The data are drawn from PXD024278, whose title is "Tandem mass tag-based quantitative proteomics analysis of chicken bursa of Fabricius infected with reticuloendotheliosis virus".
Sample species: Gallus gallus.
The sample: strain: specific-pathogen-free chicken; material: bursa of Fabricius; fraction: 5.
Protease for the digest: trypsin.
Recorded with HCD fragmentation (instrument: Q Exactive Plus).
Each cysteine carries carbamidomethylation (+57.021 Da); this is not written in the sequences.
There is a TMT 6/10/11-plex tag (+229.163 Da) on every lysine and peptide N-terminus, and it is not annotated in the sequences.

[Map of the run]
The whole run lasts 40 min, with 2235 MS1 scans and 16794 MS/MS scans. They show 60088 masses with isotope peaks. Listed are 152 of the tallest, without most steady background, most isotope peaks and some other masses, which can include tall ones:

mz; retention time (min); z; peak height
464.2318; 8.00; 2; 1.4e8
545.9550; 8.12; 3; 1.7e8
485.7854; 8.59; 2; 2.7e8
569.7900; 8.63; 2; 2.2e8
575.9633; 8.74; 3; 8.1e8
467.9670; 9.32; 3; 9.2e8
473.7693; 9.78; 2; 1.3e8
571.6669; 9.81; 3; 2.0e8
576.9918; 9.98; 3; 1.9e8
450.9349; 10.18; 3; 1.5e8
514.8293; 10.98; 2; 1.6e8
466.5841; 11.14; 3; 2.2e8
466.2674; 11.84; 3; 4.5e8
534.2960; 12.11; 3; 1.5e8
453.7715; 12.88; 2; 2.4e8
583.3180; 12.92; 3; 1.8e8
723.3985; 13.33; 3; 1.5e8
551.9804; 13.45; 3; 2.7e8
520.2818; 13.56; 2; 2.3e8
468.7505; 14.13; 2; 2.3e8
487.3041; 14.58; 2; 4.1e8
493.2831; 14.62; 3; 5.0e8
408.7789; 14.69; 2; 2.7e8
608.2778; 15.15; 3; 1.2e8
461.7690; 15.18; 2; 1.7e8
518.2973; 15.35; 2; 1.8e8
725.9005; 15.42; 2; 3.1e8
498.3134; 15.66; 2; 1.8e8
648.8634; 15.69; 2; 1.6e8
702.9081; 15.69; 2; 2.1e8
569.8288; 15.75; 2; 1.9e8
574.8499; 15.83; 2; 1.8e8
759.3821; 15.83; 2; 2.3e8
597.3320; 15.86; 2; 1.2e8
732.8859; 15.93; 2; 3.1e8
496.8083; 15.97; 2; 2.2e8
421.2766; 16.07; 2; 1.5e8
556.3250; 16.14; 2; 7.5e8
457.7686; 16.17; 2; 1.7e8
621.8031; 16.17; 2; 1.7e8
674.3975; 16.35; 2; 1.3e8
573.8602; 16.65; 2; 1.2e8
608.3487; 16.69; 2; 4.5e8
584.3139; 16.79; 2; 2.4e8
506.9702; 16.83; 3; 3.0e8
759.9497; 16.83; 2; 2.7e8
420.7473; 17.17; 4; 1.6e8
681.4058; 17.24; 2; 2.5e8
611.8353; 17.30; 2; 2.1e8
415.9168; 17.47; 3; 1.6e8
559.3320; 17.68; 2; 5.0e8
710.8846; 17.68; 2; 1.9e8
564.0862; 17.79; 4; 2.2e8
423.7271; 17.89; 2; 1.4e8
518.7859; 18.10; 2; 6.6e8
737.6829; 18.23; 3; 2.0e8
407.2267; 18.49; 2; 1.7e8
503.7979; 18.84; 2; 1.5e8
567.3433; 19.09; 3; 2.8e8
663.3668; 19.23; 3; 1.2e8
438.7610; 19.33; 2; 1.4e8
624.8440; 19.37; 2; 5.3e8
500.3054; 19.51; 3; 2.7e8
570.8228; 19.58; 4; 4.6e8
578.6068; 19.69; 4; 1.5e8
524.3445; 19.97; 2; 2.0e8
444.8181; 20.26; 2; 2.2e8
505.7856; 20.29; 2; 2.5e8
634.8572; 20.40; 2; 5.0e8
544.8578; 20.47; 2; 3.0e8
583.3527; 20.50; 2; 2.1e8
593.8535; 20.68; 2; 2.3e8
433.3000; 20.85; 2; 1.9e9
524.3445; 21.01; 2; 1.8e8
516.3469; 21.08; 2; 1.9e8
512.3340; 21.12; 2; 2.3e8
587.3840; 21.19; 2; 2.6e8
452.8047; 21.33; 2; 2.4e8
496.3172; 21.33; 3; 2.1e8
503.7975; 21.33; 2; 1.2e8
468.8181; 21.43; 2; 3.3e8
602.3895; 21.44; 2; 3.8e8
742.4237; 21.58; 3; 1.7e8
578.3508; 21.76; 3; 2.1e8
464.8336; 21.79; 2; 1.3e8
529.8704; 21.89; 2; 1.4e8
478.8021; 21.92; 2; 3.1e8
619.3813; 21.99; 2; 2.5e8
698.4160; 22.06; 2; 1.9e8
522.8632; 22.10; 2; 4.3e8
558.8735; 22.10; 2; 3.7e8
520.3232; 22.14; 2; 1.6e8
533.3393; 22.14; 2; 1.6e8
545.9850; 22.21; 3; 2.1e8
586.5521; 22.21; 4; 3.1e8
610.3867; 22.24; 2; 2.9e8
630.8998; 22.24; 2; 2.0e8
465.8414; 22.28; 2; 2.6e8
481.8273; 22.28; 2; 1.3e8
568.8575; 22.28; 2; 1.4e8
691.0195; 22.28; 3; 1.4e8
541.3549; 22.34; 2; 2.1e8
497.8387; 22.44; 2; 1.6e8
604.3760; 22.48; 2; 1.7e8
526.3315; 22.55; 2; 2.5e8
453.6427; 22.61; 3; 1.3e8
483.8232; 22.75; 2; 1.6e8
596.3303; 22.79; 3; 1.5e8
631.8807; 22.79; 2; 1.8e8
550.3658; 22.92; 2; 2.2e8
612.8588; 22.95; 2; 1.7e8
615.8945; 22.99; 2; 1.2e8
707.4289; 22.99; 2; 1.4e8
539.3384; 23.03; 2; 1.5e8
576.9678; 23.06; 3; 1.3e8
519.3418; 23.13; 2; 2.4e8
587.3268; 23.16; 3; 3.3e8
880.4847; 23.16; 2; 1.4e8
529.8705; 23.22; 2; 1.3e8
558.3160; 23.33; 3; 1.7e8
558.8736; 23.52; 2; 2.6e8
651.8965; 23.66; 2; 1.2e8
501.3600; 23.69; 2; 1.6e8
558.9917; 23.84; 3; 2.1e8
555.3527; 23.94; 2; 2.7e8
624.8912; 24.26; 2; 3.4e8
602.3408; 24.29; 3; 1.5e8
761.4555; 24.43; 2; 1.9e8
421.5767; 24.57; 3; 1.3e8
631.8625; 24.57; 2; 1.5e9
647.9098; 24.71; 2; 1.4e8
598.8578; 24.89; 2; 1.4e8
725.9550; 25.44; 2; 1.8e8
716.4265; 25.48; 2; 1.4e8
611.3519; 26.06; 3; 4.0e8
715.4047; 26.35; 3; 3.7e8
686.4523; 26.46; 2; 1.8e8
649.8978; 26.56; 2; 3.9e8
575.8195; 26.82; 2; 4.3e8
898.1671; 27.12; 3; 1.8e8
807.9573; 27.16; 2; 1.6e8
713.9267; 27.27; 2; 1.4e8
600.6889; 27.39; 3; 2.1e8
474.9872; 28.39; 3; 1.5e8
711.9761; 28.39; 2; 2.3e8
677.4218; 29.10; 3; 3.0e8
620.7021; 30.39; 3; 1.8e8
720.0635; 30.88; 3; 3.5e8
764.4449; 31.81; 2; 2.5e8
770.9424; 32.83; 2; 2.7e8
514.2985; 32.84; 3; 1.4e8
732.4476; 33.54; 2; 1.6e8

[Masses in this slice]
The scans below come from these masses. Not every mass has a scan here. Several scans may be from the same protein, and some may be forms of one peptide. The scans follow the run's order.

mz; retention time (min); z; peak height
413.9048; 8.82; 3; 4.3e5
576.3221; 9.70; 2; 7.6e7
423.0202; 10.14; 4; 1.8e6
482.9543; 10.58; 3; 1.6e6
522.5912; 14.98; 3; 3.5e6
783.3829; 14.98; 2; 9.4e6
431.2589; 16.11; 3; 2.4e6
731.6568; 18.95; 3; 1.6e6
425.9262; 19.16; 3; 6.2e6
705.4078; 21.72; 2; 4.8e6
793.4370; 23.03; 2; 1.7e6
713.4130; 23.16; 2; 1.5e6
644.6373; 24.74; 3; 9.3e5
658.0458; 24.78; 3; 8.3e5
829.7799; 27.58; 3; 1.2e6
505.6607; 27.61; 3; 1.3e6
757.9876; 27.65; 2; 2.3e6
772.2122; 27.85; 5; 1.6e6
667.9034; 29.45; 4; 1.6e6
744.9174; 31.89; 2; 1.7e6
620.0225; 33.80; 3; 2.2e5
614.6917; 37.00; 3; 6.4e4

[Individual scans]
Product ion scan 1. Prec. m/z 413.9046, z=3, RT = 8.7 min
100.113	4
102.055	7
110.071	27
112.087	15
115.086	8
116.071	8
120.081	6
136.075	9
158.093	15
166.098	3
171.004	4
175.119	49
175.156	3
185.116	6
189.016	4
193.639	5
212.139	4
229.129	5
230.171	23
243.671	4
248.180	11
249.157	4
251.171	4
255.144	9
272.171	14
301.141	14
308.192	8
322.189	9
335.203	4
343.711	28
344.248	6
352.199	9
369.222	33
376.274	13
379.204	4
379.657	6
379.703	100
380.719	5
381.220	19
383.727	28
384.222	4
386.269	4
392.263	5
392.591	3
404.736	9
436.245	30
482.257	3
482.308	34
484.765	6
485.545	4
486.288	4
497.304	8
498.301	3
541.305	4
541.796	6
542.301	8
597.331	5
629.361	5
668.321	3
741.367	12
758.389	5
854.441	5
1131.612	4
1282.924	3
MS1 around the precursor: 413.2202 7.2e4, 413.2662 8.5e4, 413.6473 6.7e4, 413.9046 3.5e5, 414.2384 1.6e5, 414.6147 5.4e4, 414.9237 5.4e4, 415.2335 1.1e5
Candidate peptides: {"RQEDLPPR": "99%"}
Protein: Acyl-CoA thioesterase 9 (ACOT9, A0A8V0XCS8)
Fragment annotation:
100.113	4	?
102.055	7	imm(E)
110.071	27	?
112.087	15	imm(R-NH3)
115.086	8	?
116.071	8	?
120.081	6	?
136.075	9	?
158.093	15	y(1)-NH3
166.098	3	?
171.004	4	?
175.119	49	y(1)
175.156	3	?
185.116	6	y(3)^2
189.016	4	?
193.639	5	b(1)^2
212.139	4	?
229.129	5	?
230.171	23	whole tag
243.671	4	?
248.180	11	?
249.157	4	b(2)-NH3^2
251.171	4	?
255.144	9	y(2)-NH3
272.171	14	y(2)
301.141	14	?
308.192	8	?
322.189	9	b(3)^2
335.203	4	?
343.711	28	?
344.248	6	?
352.199	9	y(3)-NH3
369.222	33	y(3)
376.274	13	?
379.204	4	?
379.657	6	?
379.703	100	b(4)^2
380.719	5	?
381.220	19	?
383.727	28	?
384.222	4	?
386.269	4	b(1)
392.263	5	?
392.591	3	?
404.736	9	?
436.245	30	b(5)^2
482.257	3	?
482.308	34	y(4)
484.765	6	b(6)^2
485.545	4	?
486.288	4	?
497.304	8	b(2)-NH3
498.301	3	?
541.305	4	?
541.796	6	?
542.301	8	?
597.331	5	y(5)
629.361	5	?
668.321	3	?
741.367	12	b(4)-NH3
758.389	5	b(4)
854.441	5	y(7)
1131.612	4	?
1282.924	3	?

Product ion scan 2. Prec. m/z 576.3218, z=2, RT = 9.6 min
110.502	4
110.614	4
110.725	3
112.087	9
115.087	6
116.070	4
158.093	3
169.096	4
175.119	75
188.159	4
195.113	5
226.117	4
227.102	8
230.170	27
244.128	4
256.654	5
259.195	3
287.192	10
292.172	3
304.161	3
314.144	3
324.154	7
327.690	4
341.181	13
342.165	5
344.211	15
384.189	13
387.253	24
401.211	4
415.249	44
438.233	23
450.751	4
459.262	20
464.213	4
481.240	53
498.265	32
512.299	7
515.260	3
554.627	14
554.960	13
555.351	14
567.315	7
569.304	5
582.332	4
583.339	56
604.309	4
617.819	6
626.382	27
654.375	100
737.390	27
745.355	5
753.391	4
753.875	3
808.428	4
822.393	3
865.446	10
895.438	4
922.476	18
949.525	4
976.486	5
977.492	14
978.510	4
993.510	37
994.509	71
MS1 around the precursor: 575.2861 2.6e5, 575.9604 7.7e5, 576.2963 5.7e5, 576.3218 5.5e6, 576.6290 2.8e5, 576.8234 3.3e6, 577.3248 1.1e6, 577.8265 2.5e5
Candidate peptides: {"GGAPAAPPER": "99%"}
Protein: Far upstream element-binding protein 2 (KHSRP, Q8UVD9)
Fragment annotation:
110.502	4	?
110.614	4	?
110.725	3	?
112.087	9	imm(R-NH3)
115.087	6	?
116.070	4	?
158.093	3	y(1)-NH3
169.096	4	internal AP
175.119	75	y(1)
188.159	4	?
195.113	5	internal PP
226.117	4	internal GAP
227.102	8	internal PE
230.170	27	whole tag
244.128	4	?
256.654	5	?
259.195	3	a(1)
287.192	10	b(1)
292.172	3	?
304.161	3	y(2)
314.144	3	?
324.154	7	internal PPE
327.690	4	?
341.181	13	?
342.165	5	?
344.211	15	b(2)
384.189	13	y(3)-NH3
387.253	24	a(3)
401.211	4	y(3)
415.249	44	b(3)
438.233	23	?
450.751	4	?
459.262	20	?
464.213	4	?
481.240	53	y(4)-NH3
498.265	32	y(4)
512.299	7	b(4)
515.260	3	?
554.627	14	?
554.960	13	?
555.351	14	?
567.315	7	precursor-H2O^2
569.304	5	y(5)
582.332	4	?
583.339	56	b(5)
604.309	4	?
617.819	6	?
626.382	27	a(6)
654.375	100	b(6)
737.390	27	y(7)
745.355	5	?
753.391	4	?
753.875	3	?
808.428	4	y(8)
822.393	3	?
865.446	10	y(9)
895.438	4	?
922.476	18	?
949.525	4	?
976.486	5	?
977.492	14	?
978.510	4	?
993.510	37	?
994.509	71	?

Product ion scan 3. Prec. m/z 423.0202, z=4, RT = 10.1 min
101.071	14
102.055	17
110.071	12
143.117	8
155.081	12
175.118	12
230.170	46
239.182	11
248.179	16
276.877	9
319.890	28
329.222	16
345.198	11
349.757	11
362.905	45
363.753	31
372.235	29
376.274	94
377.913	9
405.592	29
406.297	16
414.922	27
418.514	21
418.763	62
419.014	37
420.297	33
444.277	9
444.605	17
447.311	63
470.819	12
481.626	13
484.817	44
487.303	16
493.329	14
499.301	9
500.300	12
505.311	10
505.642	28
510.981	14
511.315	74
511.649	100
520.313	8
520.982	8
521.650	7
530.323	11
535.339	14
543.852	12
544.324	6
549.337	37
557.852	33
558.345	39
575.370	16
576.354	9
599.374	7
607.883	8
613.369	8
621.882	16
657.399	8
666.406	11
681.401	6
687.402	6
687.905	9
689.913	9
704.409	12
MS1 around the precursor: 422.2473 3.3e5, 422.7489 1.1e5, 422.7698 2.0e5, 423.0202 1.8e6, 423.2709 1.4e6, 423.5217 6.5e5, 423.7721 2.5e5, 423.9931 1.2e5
Candidate peptides: {"RKLEEQAK": "35%"}
Protein: Src substrate protein p85 (CTTN1, Q01406), if the peptide is right
Fragment annotation:
101.071	14	imm(Q)
102.055	17	imm(E)
110.071	12	?
143.117	8	?
155.081	12	?
175.118	12	?
230.170	46	whole tag
239.182	11	?
248.179	16	?
276.877	9	?
319.890	28	?
329.222	16	b(4)^3
345.198	11	?
349.757	11	?
362.905	45	?
363.753	31	b(2)-NH3^2
372.235	29	b(5)^3
376.274	94	y(1)
377.913	9	?
405.592	29	?
406.297	16	?
414.922	27	b(6)^3
418.514	21	precursor-H2O^4
418.763	62	precursor-NH3^4
419.014	37	precursor-NH3^4 iso1
420.297	33	b(3)-NH3^2
444.277	9	?
444.605	17	?
447.311	63	y(2)
470.819	12	?
481.626	13	?
484.817	44	b(4)-NH3^2
487.303	16	?
493.329	14	b(4)^2
499.301	9	?
500.300	12	?
505.311	10	?
505.642	28	?
510.981	14	?
511.315	74	?
511.649	100	?
520.313	8	?
520.982	8	?
521.650	7	?
530.323	11	?
535.339	14	?
543.852	12	?
544.324	6	?
549.337	37	b(5)-NH3^2
557.852	33	b(5)^2
558.345	39	y(3)-NH3
575.370	16	y(3)
576.354	9	?
599.374	7	?
607.883	8	?
613.369	8	b(6)-NH3^2
621.882	16	b(6)^2
657.399	8	b(7)^2
666.406	11	?
681.401	6	?
687.402	6	?
687.905	9	?
689.913	9	?
704.409	12	y(4)

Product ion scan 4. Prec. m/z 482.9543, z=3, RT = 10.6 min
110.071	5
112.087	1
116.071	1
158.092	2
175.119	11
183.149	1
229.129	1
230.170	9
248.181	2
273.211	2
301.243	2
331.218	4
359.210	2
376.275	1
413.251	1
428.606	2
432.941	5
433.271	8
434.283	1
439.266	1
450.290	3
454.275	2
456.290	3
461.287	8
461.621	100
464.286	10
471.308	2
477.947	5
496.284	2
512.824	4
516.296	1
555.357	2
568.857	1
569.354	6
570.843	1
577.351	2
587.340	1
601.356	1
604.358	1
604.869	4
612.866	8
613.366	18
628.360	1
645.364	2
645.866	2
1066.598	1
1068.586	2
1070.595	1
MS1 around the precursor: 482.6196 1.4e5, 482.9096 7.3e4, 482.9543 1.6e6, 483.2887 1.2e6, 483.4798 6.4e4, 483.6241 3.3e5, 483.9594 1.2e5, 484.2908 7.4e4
Candidate peptides: {"EM[+15.9949]QKPLAR": "90%"}
Protein: BUD13 homolog (BUD13, Q5ZIJ0)
Fragment annotation:
110.071	5	?
112.087	1	imm(R-NH3)
116.071	1	?
158.092	2	y(1)-NH3
175.119	11	y(1)
183.149	1	?
229.129	1	y(2)-NH3
230.170	9	whole tag
248.181	2	?
273.211	2	?
301.243	2	?
331.218	4	a(1)
359.210	2	b(1)
376.275	1	?
413.251	1	?
428.606	2	?
432.941	5	?
433.271	8	?
434.283	1	?
439.266	1	y(4)-NH3
450.290	3	?
454.275	2	?
456.290	3	y(4)
461.287	8	?
461.621	100	precursor-CH4SO^3
464.286	10	?
471.308	2	y(6)^2
477.947	5	?
496.284	2	b(4)^2
512.824	4	?
516.296	1	?
555.357	2	?
568.857	1	?
569.354	6	?
570.843	1	?
577.351	2	?
587.340	1	?
601.356	1	b(6)^2
604.358	1	?
604.869	4	?
612.866	8	?
613.366	18	?
628.360	1	b(7)-NH3^2
645.364	2	?
645.866	2	?
1066.598	1	?
1068.586	2	?
1070.595	1	b(5)-H2O

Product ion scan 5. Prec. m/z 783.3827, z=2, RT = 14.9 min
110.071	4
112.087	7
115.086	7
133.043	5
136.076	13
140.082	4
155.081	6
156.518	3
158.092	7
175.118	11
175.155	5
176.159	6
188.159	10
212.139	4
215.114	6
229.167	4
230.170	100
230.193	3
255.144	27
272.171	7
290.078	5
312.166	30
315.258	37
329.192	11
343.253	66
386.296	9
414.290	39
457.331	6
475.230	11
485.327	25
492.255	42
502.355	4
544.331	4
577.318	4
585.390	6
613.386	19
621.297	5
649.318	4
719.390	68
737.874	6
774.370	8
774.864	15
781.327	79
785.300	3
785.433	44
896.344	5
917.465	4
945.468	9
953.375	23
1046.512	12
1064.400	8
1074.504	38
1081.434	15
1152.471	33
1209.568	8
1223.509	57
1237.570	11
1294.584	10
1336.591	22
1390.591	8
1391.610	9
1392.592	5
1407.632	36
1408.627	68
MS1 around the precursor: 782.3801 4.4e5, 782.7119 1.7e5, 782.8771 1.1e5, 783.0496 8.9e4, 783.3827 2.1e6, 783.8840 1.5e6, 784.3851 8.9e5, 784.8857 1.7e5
Candidate peptides: {"LAAQGDCEYGPR": "99%"}
Protein: Far upstream element-binding protein 2 (KHSRP, Q8UVD9)
Fragment annotation:
110.071	4	?
112.087	7	imm(R-NH3)
115.086	7	?
133.043	5	imm(C(cam))
136.076	13	imm(Y)
140.082	4	?
155.081	6	internal GP
156.518	3	?
158.092	7	y(1)-NH3
175.118	11	y(1)
175.155	5	?
176.159	6	?
188.159	10	?
212.139	4	?
215.114	6	?
229.167	4	?
230.170	100	whole tag
230.193	3	?
255.144	27	y(2)-NH3
272.171	7	y(2)
290.078	5	internal CE
312.166	30	y(3)-NH3
315.258	37	a(1)
329.192	11	y(3)
343.253	66	b(1)
386.296	9	a(2)
414.290	39	b(2)
457.331	6	a(3)
475.230	11	y(4)-NH3
485.327	25	b(3)
492.255	42	y(4)
502.355	4	?
544.331	4	?
577.318	4	?
585.390	6	a(4)
613.386	19	b(4)
621.297	5	y(5)
649.318	4	?
719.390	68	?
737.874	6	?
774.370	8	precursor-H2O^2
774.864	15	precursor-NH3^2
781.327	79	y(6)
785.300	3	?
785.433	44	b(6)
896.344	5	?
917.465	4	a(7)
945.468	9	b(7)
953.375	23	y(8)
1046.512	12	a(8)
1064.400	8	y(9)-NH3
1074.504	38	b(8)
1081.434	15	y(9)
1152.471	33	y(10)
1209.568	8	a(9)
1223.509	57	y(11)
1237.570	11	b(9)
1294.584	10	b(10)
1336.591	22	?
1390.591	8	?
1391.610	9	?
1392.592	5	?
1407.632	36	?
1408.627	68	?

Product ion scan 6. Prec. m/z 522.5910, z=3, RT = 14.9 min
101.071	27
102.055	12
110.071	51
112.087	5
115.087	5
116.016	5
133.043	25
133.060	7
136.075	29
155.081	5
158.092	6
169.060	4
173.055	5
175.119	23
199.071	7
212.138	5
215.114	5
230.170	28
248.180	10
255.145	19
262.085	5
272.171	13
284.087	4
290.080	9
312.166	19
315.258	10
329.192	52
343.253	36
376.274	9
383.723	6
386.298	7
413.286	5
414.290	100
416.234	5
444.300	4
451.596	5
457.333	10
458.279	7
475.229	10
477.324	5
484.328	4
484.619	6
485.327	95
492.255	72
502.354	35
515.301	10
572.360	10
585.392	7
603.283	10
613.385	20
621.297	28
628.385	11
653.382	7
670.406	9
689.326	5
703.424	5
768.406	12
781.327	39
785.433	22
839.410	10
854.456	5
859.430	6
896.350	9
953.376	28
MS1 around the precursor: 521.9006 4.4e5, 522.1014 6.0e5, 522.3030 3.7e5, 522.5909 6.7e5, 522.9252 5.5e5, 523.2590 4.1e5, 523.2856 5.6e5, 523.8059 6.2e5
Same neutral mass as scan 5, in a different charge state and at about the same time. Shared peaks include scan 5's b(6), y(1), y(2), y(3), y(4), y(5), y(6) and y(8).
Candidate peptides: {"LAAQGDCEYGPR": "99%"}
Protein: Far upstream element-binding protein 2 (KHSRP, Q8UVD9)
Fragment annotation:
101.071	27	imm(Q)
102.055	12	imm(E)
110.071	51	?
112.087	5	imm(R-NH3)
115.087	5	?
116.016	5	?
133.043	25	imm(C(cam))
133.060	7	?
136.075	29	imm(Y)
155.081	5	internal GP
158.092	6	y(1)-NH3
169.060	4	?
173.055	5	internal GD
175.119	23	y(1)
199.071	7	?
212.138	5	?
215.114	5	?
230.170	28	whole tag
248.180	10	?
255.145	19	y(2)-NH3
262.085	5	internal CE-CO
272.171	13	y(2)
284.087	4	?
290.080	9	internal CE
312.166	19	y(3)-NH3
315.258	10	a(1)
329.192	52	y(3)
343.253	36	b(1)
376.274	9	?
383.723	6	?
386.298	7	a(2)
413.286	5	?
414.290	100	b(2)
416.234	5	?
444.300	4	?
451.596	5	?
457.333	10	a(3)
458.279	7	?
475.229	10	y(4)-NH3
477.324	5	?
484.328	4	?
484.619	6	?
485.327	95	b(3)
492.255	72	y(4)
502.354	35	?
515.301	10	?
572.360	10	?
585.392	7	a(4)
603.283	10	y(5)-H2O
613.385	20	b(4)
621.297	28	y(5)
628.385	11	?
653.382	7	b(5)-NH3
670.406	9	b(5)
689.326	5	?
703.424	5	?
768.406	12	b(6)-NH3
781.327	39	y(6)
785.433	22	b(6)
839.410	10	?
854.456	5	?
859.430	6	?
896.350	9	y(7)
953.376	28	y(8)

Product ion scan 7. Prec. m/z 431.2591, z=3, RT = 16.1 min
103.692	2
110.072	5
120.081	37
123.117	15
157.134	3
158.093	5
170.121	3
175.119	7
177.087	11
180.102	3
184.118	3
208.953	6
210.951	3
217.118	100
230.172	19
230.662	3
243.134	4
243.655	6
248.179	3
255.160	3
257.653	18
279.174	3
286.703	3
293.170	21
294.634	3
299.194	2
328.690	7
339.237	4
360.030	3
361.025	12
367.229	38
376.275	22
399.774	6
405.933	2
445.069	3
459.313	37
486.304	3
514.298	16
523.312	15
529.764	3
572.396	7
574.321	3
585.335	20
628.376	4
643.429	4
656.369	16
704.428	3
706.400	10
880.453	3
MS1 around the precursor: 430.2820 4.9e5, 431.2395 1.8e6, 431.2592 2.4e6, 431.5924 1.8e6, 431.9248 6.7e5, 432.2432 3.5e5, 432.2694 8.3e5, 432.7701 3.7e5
Candidate peptides: {"HFAAIM[+15.9949]K": "99%"}
Protein: Acyl-CoA thioesterase 9 (ACOT9, A0A8V0XCS8)
Fragment annotation:
103.692	2	?
110.072	5	imm(H)
120.081	37	imm(F)
123.117	15	?
157.134	3	?
158.093	5	?
170.121	3	?
175.119	7	?
177.087	11	?
180.102	3	?
184.118	3	b(1)^2
208.953	6	?
210.951	3	?
217.118	100	?
230.172	19	whole tag
230.662	3	?
243.134	4	?
243.655	6	?
248.179	3	?
255.160	3	?
257.653	18	b(2)^2
279.174	3	?
286.703	3	?
293.170	21	b(3)^2
294.634	3	?
299.194	2	?
328.690	7	b(4)^2
339.237	4	a(1)
360.030	3	?
361.025	12	?
367.229	38	b(1)
376.275	22	y(1)
399.774	6	?
405.933	2	?
445.069	3	?
459.313	37	y(2)-CH4SO
486.304	3	a(2)
514.298	16	b(2)
523.312	15	y(2)
529.764	3	?
572.396	7	y(3)-CH4SO
574.321	3	?
585.335	20	b(3)
628.376	4	a(4)
643.429	4	y(4)-CH4SO
656.369	16	b(4)
704.428	3	?
706.400	10	?
880.453	3	?

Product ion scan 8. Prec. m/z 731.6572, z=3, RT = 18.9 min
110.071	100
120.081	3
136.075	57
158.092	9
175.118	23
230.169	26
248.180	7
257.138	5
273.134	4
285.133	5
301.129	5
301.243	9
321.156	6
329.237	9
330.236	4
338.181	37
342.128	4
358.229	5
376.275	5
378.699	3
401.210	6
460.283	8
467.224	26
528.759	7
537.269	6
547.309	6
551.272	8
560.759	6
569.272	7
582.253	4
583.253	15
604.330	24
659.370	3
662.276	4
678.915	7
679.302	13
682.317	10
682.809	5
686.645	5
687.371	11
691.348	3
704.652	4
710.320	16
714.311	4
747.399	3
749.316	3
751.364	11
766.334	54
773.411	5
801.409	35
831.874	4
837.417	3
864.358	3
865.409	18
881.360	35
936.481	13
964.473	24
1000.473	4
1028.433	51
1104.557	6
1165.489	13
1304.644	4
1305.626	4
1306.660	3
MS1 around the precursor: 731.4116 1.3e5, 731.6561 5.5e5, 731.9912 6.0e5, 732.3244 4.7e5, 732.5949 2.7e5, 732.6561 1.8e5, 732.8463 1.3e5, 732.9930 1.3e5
Candidate peptides: {"VMSGM[+15.9949]NYHFDSPDEYR": "99%"}
Protein: Major prion protein homolog (PRNP, P27177)
Fragment annotation:
110.071	100	imm(H)
120.081	3	imm(F)
136.075	57	imm(Y)
158.092	9	y(1)-NH3
175.118	23	y(1)
230.169	26	whole tag
248.180	7	?
257.138	5	internal HF-CO
273.134	4	internal YH-CO
285.133	5	internal HF
301.129	5	internal YH
301.243	9	a(1)
321.156	6	y(2)-NH3
329.237	9	b(1)
330.236	4	?
338.181	37	y(2)
342.128	4	internal PDE
358.229	5	?
376.275	5	?
378.699	3	?
401.210	6	?
460.283	8	?
467.224	26	y(3)
528.759	7	?
537.269	6	?
547.309	6	b(3)
551.272	8	?
560.759	6	?
569.272	7	?
582.253	4	y(4)
583.253	15	y(9)^2
604.330	24	b(4)
659.370	3	?
662.276	4	y(5)-NH3
678.915	7	?
679.302	13	y(5)
682.317	10	?
682.809	5	?
686.645	5	?
687.371	11	b(5)-CH4SO
691.348	3	?
704.652	4	?
710.320	16	precursor-CH4SO^3
714.311	4	b(10)^2
747.399	3	?
749.316	3	?
751.364	11	b(5)
766.334	54	y(6)
773.411	5	?
801.409	35	b(6)-CH4SO
831.874	4	?
837.417	3	a(6)
864.358	3	?
865.409	18	b(6)
881.360	35	y(7)
936.481	13	?
964.473	24	b(7)-CH4SO
1000.473	4	?
1028.433	51	y(8)
1104.557	6	?
1165.489	13	y(9)
1304.644	4	?
1305.626	4	?
1306.660	3	?

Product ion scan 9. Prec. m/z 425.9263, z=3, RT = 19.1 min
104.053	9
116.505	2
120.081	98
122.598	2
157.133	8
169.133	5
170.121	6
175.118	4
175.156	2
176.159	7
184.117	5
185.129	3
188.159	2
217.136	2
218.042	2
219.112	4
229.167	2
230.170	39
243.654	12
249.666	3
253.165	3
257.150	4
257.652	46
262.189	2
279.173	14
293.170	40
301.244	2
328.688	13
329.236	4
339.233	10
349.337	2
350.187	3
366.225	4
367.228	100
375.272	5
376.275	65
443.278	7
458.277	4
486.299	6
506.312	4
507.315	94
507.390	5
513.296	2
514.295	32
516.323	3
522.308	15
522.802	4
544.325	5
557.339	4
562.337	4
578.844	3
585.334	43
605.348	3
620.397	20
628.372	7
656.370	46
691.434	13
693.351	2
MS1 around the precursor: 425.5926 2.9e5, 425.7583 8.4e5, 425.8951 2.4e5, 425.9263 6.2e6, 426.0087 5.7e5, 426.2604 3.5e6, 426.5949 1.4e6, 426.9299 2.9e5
Compared with scan 7, this peptide measures about 16.00 Da lighter. Shared peaks include scan 7's b(1)^2, b(2), b(2)^2, b(3), b(3)^2, b(4), b(4)^2 and y(1). Moved by the same mass: scan 7's y(2) to 507.315.
Candidate peptides: {"HFAAIMK": "99%"}
Protein: Acyl-CoA thioesterase 9 (ACOT9, A0A8V0XCS8)
Fragment annotation:
104.053	9	imm(M)
116.505	2	?
120.081	98	imm(F)
122.598	2	?
157.133	8	internal AI-CO
169.133	5	?
170.121	6	?
175.118	4	?
175.156	2	?
176.159	7	?
184.117	5	b(1)^2
185.129	3	internal AI
188.159	2	?
217.136	2	?
218.042	2	?
219.112	4	internal FA
229.167	2	?
230.170	39	whole tag
243.654	12	?
249.666	3	?
253.165	3	?
257.150	4	?
257.652	46	b(2)^2
262.189	2	?
279.173	14	?
293.170	40	b(3)^2
301.244	2	?
328.688	13	b(4)^2
329.236	4	?
339.233	10	a(1)
349.337	2	?
350.187	3	?
366.225	4	?
367.228	100	b(1)
375.272	5	?
376.275	65	y(1)
443.278	7	?
458.277	4	?
486.299	6	a(2)
506.312	4	?
507.315	94	y(2)
507.390	5	?
513.296	2	?
514.295	32	b(2)
516.323	3	?
522.308	15	?
522.802	4	?
544.325	5	?
557.339	4	a(3)
562.337	4	?
578.844	3	?
585.334	43	b(3)
605.348	3	?
620.397	20	y(3)
628.372	7	a(4)
656.370	46	b(4)
691.434	13	y(4)
693.351	2	?

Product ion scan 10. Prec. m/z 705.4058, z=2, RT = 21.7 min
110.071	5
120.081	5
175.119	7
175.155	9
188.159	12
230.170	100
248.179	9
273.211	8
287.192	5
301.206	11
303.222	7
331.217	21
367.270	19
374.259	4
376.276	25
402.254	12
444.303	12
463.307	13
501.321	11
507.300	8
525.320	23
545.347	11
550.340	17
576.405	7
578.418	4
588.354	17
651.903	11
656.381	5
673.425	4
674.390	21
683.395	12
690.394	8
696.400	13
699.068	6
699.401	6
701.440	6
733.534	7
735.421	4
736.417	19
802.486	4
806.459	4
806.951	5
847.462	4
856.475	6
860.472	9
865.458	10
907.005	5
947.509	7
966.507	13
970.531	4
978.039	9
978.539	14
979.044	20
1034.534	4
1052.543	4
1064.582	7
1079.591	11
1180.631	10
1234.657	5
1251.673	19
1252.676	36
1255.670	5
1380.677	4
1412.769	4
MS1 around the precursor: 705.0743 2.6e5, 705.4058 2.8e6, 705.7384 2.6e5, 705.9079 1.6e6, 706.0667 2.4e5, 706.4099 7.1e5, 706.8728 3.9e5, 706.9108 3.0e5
Candidate peptides: {"TLTEWSSK": "99%"}
Protein: Glutamate--cysteine ligase regulatory subunit (RCJMB04_8g18, Q5ZL03)
Fragment annotation:
110.071	5	?
120.081	5	?
175.119	7	?
175.155	9	?
188.159	12	?
230.170	100	whole tag
248.179	9	?
273.211	8	?
287.192	5	?
301.206	11	?
303.222	7	a(1)
331.217	21	b(1)
367.270	19	?
374.259	4	?
376.276	25	y(1)
402.254	12	?
444.303	12	b(2)
463.307	13	y(2)
501.321	11	?
507.300	8	?
525.320	23	?
545.347	11	b(3)
550.340	17	y(3)
576.405	7	?
578.418	4	?
588.354	17	?
651.903	11	?
656.381	5	b(4)-H2O
673.425	4	?
674.390	21	b(4)
683.395	12	?
690.394	8	?
696.400	13	precursor-H2O^2
699.068	6	?
699.401	6	?
701.440	6	?
733.534	7	?
735.421	4	?
736.417	19	y(4)
802.486	4	?
806.459	4	?
806.951	5	?
847.462	4	?
856.475	6	?
860.472	9	b(5)
865.458	10	y(5)
907.005	5	?
947.509	7	b(6)
966.507	13	y(6)
970.531	4	?
978.039	9	?
978.539	14	?
979.044	20	?
1034.534	4	b(7)
1052.543	4	?
1064.582	7	?
1079.591	11	y(7)
1180.631	10	?
1234.657	5	?
1251.673	19	?
1252.676	36	?
1255.670	5	?
1380.677	4	?
1412.769	4	?
Probably co-isolated: ATVSITFDNSDKK, 3+, precursor 705.08. Ions: 402.254 b(2); 501.321 b(3); 588.354 b(4); 701.440 b(5); 733.534 y(2); 802.486 b(6); 1064.582 b(8); 1380.677 b(11); 1412.769 y(8)

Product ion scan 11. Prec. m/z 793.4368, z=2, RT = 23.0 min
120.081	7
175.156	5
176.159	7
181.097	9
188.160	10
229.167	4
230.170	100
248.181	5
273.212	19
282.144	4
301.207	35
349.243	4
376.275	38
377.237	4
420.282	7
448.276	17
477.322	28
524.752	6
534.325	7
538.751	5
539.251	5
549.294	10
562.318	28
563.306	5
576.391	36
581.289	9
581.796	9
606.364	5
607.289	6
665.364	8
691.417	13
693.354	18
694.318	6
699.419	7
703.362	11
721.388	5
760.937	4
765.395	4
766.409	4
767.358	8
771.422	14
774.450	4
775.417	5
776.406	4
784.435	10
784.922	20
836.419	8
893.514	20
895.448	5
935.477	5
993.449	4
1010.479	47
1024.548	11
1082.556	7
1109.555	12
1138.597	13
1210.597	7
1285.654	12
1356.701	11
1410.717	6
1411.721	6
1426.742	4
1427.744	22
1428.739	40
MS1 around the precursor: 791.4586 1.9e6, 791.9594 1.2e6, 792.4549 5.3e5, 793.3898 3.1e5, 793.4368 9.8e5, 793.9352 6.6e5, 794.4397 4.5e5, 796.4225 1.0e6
Candidate peptides: {"AFNMTTDVTK": "99%"}
Protein: DNA-directed RNA polymerase subunit beta (POLR1B, A0A1D5PW04)
Fragment annotation:
120.081	7	imm(F)
175.156	5	?
176.159	7	?
181.097	9	?
188.160	10	?
229.167	4	?
230.170	100	whole tag
248.181	5	?
273.212	19	a(1)
282.144	4	?
301.207	35	b(1)
349.243	4	?
376.275	38	y(1)
377.237	4	?
420.282	7	a(2)
448.276	17	b(2)
477.322	28	y(2)
524.752	6	?
534.325	7	a(3)
538.751	5	?
539.251	5	?
549.294	10	?
562.318	28	b(3)
563.306	5	?
576.391	36	y(3)
581.289	9	?
581.796	9	?
606.364	5	?
607.289	6	?
665.364	8	a(4)
691.417	13	y(4)
693.354	18	b(4)
694.318	6	?
699.419	7	?
703.362	11	?
721.388	5	?
760.937	4	?
765.395	4	?
766.409	4	?
767.358	8	?
771.422	14	?
774.450	4	y(5)-H2O
775.417	5	?
776.406	4	?
784.435	10	precursor-H2O^2
784.922	20	precursor-NH3^2
836.419	8	?
893.514	20	y(6)
895.448	5	b(6)
935.477	5	?
993.449	4	b(7)-NH3
1010.479	47	b(7)
1024.548	11	y(7)
1082.556	7	?
1109.555	12	b(8)
1138.597	13	y(8)
1210.597	7	b(9)
1285.654	12	y(9)
1356.701	11	?
1410.717	6	?
1411.721	6	?
1426.742	4	?
1427.744	22	?
1428.739	40	?

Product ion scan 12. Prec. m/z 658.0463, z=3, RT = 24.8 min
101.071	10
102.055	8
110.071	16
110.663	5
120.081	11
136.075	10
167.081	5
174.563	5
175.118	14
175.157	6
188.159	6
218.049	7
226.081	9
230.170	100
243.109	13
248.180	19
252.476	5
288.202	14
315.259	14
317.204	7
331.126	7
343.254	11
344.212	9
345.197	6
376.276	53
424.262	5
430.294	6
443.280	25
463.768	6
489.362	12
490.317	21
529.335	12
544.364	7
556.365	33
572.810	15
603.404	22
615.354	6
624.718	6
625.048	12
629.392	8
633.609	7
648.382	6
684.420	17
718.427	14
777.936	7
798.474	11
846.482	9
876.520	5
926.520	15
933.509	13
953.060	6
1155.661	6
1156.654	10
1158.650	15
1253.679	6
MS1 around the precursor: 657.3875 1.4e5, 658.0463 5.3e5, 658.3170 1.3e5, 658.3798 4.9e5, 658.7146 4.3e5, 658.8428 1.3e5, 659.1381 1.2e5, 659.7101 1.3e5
Candidate peptides: {"NVIQNQLSQDLNK": "99%"}
Protein: RNA polymerase III subunit E (POLR3E, A0A8V0Z9L9)
Fragment annotation:
101.071	10	imm(Q)
102.055	8	?
110.071	16	?
110.663	5	?
120.081	11	?
136.075	10	?
167.081	5	?
174.563	5	?
175.118	14	?
175.157	6	?
188.159	6	?
218.049	7	?
226.081	9	?
230.170	100	whole tag
243.109	13	?
248.180	19	?
252.476	5	?
288.202	14	?
315.259	14	?
317.204	7	?
331.126	7	internal SQD
343.254	11	?
344.212	9	b(1)
345.197	6	?
376.276	53	y(1)
424.262	5	?
430.294	6	?
443.280	25	b(2)
463.768	6	?
489.362	12	?
490.317	21	y(2)
529.335	12	?
544.364	7	?
556.365	33	b(3)
572.810	15	?
603.404	22	y(3)
615.354	6	?
624.718	6	?
625.048	12	?
629.392	8	?
633.609	7	?
648.382	6	?
684.420	17	b(4)
718.427	14	y(4)
777.936	7	?
798.474	11	b(5)
846.482	9	y(5)
876.520	5	?
926.520	15	b(6)
933.509	13	y(6)
953.060	6	?
1155.661	6	?
1156.654	10	y(8)-H2O
1158.650	15	?
1253.679	6	?

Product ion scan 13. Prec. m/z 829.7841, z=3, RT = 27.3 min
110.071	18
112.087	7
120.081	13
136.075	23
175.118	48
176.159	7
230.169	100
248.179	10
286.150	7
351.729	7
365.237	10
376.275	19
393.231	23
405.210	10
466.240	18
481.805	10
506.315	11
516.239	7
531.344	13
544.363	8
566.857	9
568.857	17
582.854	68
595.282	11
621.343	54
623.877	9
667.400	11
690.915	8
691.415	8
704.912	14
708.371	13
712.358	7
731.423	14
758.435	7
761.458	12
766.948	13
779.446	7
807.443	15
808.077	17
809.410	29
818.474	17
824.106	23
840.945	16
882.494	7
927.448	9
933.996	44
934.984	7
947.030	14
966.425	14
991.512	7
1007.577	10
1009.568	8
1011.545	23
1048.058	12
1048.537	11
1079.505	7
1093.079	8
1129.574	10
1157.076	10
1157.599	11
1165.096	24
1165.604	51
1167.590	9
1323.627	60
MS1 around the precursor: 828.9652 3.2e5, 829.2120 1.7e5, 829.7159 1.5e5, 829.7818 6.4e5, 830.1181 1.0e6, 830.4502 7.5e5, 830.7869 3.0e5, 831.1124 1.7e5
Candidate peptides: {"YLDSVKPFLNQEEYQR": "99%"}
Protein: Peroxisomal carnitine O-octanoyltransferase (CROT, A0A8V0XIT5)
Fragment annotation:
110.071	18	?
112.087	7	imm(R-NH3)
120.081	13	imm(F)
136.075	23	imm(Y)
175.118	48	y(1)
176.159	7	?
230.169	100	whole tag
248.179	10	?
286.150	7	y(2)-NH3
351.729	7	?
365.237	10	a(1)
376.275	19	?
393.231	23	b(1)
405.210	10	?
466.240	18	y(3)
481.805	10	?
506.315	11	b(2)
516.239	7	?
531.344	13	?
544.363	8	internal SVK
566.857	9	?
568.857	17	?
582.854	68	b(6)^2
595.282	11	y(4)
621.343	54	b(3)
623.877	9	?
667.400	11	?
690.915	8	?
691.415	8	?
704.912	14	b(8)^2
708.371	13	b(4)
712.358	7	?
731.423	14	?
758.435	7	?
761.458	12	b(9)^2
766.948	13	?
779.446	7	a(5)
807.443	15	b(5)
808.077	17	?
809.410	29	?
818.474	17	b(10)^2
824.106	23	precursor-NH3^3
840.945	16	y(11)^2
882.494	7	?
927.448	9	?
933.996	44	y(13)^2
934.984	7	?
947.030	14	b(12)^2
966.425	14	y(7)
991.512	7	y(14)^2
1007.577	10	?
1009.568	8	?
1011.545	23	b(13)^2
1048.058	12	y(15)^2
1048.537	11	?
1079.505	7	y(8)
1093.079	8	b(14)^2
1129.574	10	?
1157.076	10	?
1157.599	11	?
1165.096	24	?
1165.604	51	?
1167.590	9	?
1323.627	60	y(10)

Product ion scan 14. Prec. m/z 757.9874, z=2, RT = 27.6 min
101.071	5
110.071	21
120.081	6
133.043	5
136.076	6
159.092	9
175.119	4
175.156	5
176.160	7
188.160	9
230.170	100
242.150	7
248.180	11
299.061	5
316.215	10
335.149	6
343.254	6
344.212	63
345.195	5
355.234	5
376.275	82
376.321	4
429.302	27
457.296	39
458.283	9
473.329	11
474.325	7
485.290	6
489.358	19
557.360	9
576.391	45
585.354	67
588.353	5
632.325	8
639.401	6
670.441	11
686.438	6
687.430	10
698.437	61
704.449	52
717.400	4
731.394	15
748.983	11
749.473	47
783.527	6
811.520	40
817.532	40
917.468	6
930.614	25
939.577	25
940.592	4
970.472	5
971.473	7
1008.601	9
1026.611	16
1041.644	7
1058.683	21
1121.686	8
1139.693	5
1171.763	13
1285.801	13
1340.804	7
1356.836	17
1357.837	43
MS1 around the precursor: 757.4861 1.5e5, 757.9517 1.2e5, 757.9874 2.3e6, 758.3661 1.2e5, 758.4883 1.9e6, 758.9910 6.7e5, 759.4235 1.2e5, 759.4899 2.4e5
Candidate peptides: {"NIQLIQSIK": "99%"}
Protein: RING-type E3 ubiquitin transferase (ZNF598, A0A8V0YZ50)
Fragment annotation:
101.071	5	imm(Q)
110.071	21	?
120.081	6	?
133.043	5	?
136.076	6	?
159.092	9	?
175.119	4	?
175.156	5	?
176.160	7	?
188.160	9	?
230.170	100	whole tag
242.150	7	internal IQ
248.180	11	?
299.061	5	?
316.215	10	a(1)
335.149	6	?
343.254	6	?
344.212	63	b(1)
345.195	5	?
355.234	5	internal IQL
376.275	82	y(1)
376.321	4	?
429.302	27	a(2)
457.296	39	b(2)
458.283	9	?
473.329	11	?
474.325	7	?
485.290	6	?
489.358	19	y(2)
557.360	9	a(3)
576.391	45	y(3)
585.354	67	b(3)
588.353	5	?
632.325	8	?
639.401	6	?
670.441	11	a(4)
686.438	6	y(4)-H2O
687.430	10	?
698.437	61	b(4)
704.449	52	y(4)
717.400	4	?
731.394	15	?
748.983	11	precursor-H2O^2
749.473	47	precursor-NH3^2
783.527	6	a(5)
811.520	40	b(5)
817.532	40	y(5)
917.468	6	?
930.614	25	y(6)
939.577	25	b(6)
940.592	4	?
970.472	5	?
971.473	7	?
1008.601	9	b(7)-H2O
1026.611	16	b(7)
1041.644	7	y(7)-NH3
1058.683	21	y(7)
1121.686	8	b(8)-H2O
1139.693	5	b(8)
1171.763	13	y(8)
1285.801	13	?
1340.804	7	?
1356.836	17	?
1357.837	43	?

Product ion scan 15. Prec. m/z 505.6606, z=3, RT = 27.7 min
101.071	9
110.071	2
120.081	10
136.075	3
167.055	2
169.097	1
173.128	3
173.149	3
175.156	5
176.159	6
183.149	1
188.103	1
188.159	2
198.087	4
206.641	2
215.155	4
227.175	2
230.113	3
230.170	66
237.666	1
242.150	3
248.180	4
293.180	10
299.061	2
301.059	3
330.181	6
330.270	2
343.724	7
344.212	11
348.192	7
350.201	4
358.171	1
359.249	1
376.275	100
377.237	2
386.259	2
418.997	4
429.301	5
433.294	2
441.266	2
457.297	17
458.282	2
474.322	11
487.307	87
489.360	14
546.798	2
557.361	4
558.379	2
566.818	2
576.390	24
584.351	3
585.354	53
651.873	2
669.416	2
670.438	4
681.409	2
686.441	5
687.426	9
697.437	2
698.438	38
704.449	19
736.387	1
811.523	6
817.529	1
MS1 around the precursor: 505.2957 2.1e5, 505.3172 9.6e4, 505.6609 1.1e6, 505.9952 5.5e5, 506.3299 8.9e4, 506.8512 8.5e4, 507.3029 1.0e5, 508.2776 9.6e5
The same neutral mass as scan 14, at another charge and at about the same time. The peaks in common include scan 14's b(3), b(4), b(5), y(1), y(2), y(3), y(4) and y(5).
Candidate peptides: {"NIQLIQSIK": "99%"}
Protein: RING-type E3 ubiquitin transferase (ZNF598, A0A8V0YZ50)
Fragment annotation:
101.071	9	imm(Q)
110.071	2	?
120.081	10	?
136.075	3	?
167.055	2	?
169.097	1	?
173.128	3	?
173.149	3	?
175.156	5	?
176.159	6	?
183.149	1	?
188.103	1	?
188.159	2	?
198.087	4	?
206.641	2	?
215.155	4	?
227.175	2	internal LI
230.113	3	?
230.170	66	whole tag
237.666	1	?
242.150	3	internal IQ
248.180	4	?
293.180	10	?
299.061	2	?
301.059	3	?
330.181	6	?
330.270	2	?
343.724	7	y(4)-H2O^2
344.212	11	b(1)
348.192	7	?
350.201	4	?
358.171	1	?
359.249	1	y(1)-NH3
376.275	100	y(1)
377.237	2	?
386.259	2	?
418.997	4	?
429.301	5	a(2)
433.294	2	?
441.266	2	?
457.297	17	b(2)
458.282	2	?
474.322	11	?
487.307	87	?
489.360	14	y(2)
546.798	2	?
557.361	4	a(3)
558.379	2	y(3)-H2O
566.818	2	?
576.390	24	y(3)
584.351	3	?
585.354	53	b(3)
651.873	2	?
669.416	2	?
670.438	4	?
681.409	2	b(4)-NH3
686.441	5	y(4)-H2O
687.426	9	y(4)-NH3
697.437	2	?
698.438	38	b(4)
704.449	19	y(4)
736.387	1	?
811.523	6	b(5)
817.529	1	y(5)

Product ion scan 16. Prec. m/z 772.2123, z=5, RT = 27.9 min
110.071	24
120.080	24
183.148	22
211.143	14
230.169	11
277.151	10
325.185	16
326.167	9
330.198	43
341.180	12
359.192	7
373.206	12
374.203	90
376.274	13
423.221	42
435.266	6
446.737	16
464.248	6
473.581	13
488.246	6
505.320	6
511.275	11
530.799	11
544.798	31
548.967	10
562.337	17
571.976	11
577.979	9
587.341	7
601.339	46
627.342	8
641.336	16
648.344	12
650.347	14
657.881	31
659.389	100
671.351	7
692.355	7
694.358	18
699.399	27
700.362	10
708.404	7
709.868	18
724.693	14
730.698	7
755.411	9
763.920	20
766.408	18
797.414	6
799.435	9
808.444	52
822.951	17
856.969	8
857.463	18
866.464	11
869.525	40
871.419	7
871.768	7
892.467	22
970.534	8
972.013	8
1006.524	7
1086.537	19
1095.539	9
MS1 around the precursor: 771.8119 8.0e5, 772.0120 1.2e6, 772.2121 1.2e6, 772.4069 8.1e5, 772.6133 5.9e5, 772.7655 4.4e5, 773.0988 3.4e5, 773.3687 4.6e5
Candidate peptides: {"RLETEASAGHHLISPNCSPPLDLNFPLPGEK picked at isotope +2": "90%"}
Protein: Mini-chromosome maintenance complex-binding protein (MCMBP, Q5ZJV4)
Fragment annotation:
110.071	24	imm(H)
120.080	24	imm(F)
183.148	22	internal PL-CO
211.143	14	internal PL
230.169	11	whole tag
277.151	10	?
325.185	16	?
326.167	9	internal PLD
330.198	43	y(4)^2
341.180	12	?
359.192	7	?
373.206	12	?
374.203	90	?
376.274	13	y(1)
423.221	42	internal PPLD
435.266	6	y(6)^2
446.737	16	?
464.248	6	?
473.581	13	b(11)^3
488.246	6	?
505.320	6	y(2)
511.275	11	b(12)^3
530.799	11	?
544.798	31	?
548.967	10	b(13)^3
562.337	17	y(3)
571.976	11	?
577.979	9	b(14)^3
587.341	7	?
601.339	46	?
627.342	8	?
641.336	16	b(10)^2
648.344	12	b(16)^3
650.347	14	internal PPLDLN
657.881	31	?
659.389	100	y(4)
671.351	7	?
692.355	7	?
694.358	18	?
699.399	27	?
700.362	10	internal PLDLNF
708.404	7	?
709.868	18	b(11)^2
724.693	14	?
730.698	7	b(18)^3
755.411	9	?
763.920	20	?
766.408	18	b(12)^2
797.414	6	?
799.435	9	?
808.444	52	?
822.951	17	b(13)^2
856.969	8	?
857.463	18	b(14)-H2O^2
866.464	11	b(14)^2
869.525	40	y(6)
871.419	7	?
871.768	7	?
892.467	22	?
970.534	8	?
972.013	8	b(16)^2
1006.524	7	?
1086.537	19	b(18)-H2O^2
1095.539	9	b(18)^2

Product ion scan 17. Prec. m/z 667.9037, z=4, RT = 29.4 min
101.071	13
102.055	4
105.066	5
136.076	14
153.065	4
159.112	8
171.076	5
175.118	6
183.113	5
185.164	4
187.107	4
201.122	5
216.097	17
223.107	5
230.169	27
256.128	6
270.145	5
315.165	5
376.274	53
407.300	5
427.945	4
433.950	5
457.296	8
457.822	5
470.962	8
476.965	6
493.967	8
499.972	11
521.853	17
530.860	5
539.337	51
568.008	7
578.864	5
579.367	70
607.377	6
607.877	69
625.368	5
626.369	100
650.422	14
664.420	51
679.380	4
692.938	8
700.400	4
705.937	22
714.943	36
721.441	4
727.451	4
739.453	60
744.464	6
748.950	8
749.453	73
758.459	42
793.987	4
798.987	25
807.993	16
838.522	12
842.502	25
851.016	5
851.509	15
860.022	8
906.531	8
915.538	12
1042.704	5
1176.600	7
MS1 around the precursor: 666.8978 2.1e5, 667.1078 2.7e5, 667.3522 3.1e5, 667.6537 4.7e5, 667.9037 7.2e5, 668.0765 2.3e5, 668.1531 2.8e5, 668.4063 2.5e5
Candidate peptides: no reliable match

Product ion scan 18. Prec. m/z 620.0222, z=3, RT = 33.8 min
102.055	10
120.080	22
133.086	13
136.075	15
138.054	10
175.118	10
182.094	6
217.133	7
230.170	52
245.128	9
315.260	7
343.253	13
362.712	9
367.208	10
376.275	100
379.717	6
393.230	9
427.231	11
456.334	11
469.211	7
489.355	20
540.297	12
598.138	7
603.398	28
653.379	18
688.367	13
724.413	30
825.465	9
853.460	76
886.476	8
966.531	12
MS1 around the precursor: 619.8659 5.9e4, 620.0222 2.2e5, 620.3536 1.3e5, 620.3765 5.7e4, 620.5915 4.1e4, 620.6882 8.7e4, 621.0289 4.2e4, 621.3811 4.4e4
Candidate peptides: {"YFLAELAAM[+15.9949]NIK": "99%"}
Protein: DNA-directed RNA polymerase subunit beta (POLR1B, A0A1D5PW04)
Fragment annotation:
102.055	10	imm(E)
120.080	22	imm(F)
133.086	13	?
136.075	15	imm(Y)
138.054	10	?
175.118	10	?
182.094	6	?
217.133	7	?
230.170	52	whole tag
245.128	9	?
315.260	7	?
343.253	13	?
362.712	9	?
367.208	10	y(4)-NH3^2
376.275	100	y(1)
379.717	6	?
393.230	9	b(1)
427.231	11	?
456.334	11	?
469.211	7	?
489.355	20	y(2)
540.297	12	b(2)
598.138	7	?
603.398	28	y(3)
653.379	18	b(3)
688.367	13	?
724.413	30	b(4)
825.465	9	a(5)
853.460	76	b(5)
886.476	8	?
966.531	12	b(6)

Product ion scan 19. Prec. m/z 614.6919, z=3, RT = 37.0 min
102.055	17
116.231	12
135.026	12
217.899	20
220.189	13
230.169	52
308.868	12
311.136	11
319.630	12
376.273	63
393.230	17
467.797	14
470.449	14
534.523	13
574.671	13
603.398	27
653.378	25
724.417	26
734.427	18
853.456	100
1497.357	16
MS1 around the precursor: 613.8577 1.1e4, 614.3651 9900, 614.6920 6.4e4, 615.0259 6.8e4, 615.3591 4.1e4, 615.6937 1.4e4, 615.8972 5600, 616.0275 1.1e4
Compared with scan 18, the neutral mass is about 15.99 Da lighter. Shared peaks include that scan's b(1), b(3), b(4), b(5), y(1) and y(3).
Candidate peptides: {"YFLAELAAMNIK": "99%"}
Protein: DNA-directed RNA polymerase subunit beta (POLR1B, A0A1D5PW04)
Fragment annotation:
102.055	17	imm(E)
116.231	12	?
135.026	12	?
217.899	20	?
220.189	13	?
230.169	52	whole tag
308.868	12	?
311.136	11	?
319.630	12	?
376.273	63	y(1)
393.230	17	b(1)
467.797	14	?
470.449	14	?
534.523	13	?
574.671	13	?
603.398	27	y(3)
653.378	25	b(3)
724.417	26	b(4)
734.427	18	?
853.456	100	b(5)
1497.357	16	?

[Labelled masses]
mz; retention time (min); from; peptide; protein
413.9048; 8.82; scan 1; RQEDLPPR; ACOT9
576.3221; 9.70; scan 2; GGAPAAPPER; KHSRP
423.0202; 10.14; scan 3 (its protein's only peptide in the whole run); RKLEEQAK (only a guess); CTTN1, if the peptide is right (rests on one peptide)
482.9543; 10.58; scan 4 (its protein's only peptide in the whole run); EM[+15.9949]QKPLAR; BUD13 (rests on one peptide)
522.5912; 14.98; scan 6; LAAQGDCEYGPR; KHSRP
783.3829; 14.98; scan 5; LAAQGDCEYGPR; KHSRP
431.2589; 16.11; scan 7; HFAAIM[+15.9949]K; ACOT9
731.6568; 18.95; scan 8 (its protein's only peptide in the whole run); VMSGM[+15.9949]NYHFDSPDEYR; PRNP (rests on one peptide)
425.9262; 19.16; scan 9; HFAAIMK; ACOT9
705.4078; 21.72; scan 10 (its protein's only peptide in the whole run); TLTEWSSK; Glutamate--cysteine ligase regulatory subunit (Q5ZL03) (rests on one peptide)
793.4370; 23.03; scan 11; AFNMTTDVTK; POLR1B
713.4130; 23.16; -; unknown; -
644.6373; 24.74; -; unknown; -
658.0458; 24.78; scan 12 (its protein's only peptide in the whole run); NVIQNQLSQDLNK; POLR3E (rests on one peptide)
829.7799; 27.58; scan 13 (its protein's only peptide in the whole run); YLDSVKPFLNQEEYQR; CROT (rests on one peptide)
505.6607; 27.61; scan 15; NIQLIQSIK; ZNF598
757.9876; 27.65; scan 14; NIQLIQSIK; ZNF598
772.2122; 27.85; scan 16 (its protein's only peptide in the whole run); RLETEASAGHHLISPNCSPPLDLNFPLPGEK picked at isotope +2; MCMBP (rests on one peptide)
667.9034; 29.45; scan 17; unknown; -
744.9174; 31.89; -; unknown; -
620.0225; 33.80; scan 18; YFLAELAAM[+15.9949]NIK; POLR1B
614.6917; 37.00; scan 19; YFLAELAAMNIK; POLR1B

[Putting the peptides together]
- Scans 1, 7 and 9: 2 peptides of Acyl-CoA thioesterase 9 (ACOT9, A0A8V0XCS8). These scans cover residues 73-80 and 420-426 of its 428 residues.
- Scans 2, 5 and 6: 2 peptides of Far upstream element-binding protein 2 (KHSRP, Q8UVD9). These scans cover residues 139-160 of its 769 residues.
- Scans 11, 18 and 19: 2 peptides of DNA-directed RNA polymerase subunit beta (POLR1B, A0A1D5PW04). These scans cover residues 401-410 and 1099-1110 of its 1117 residues.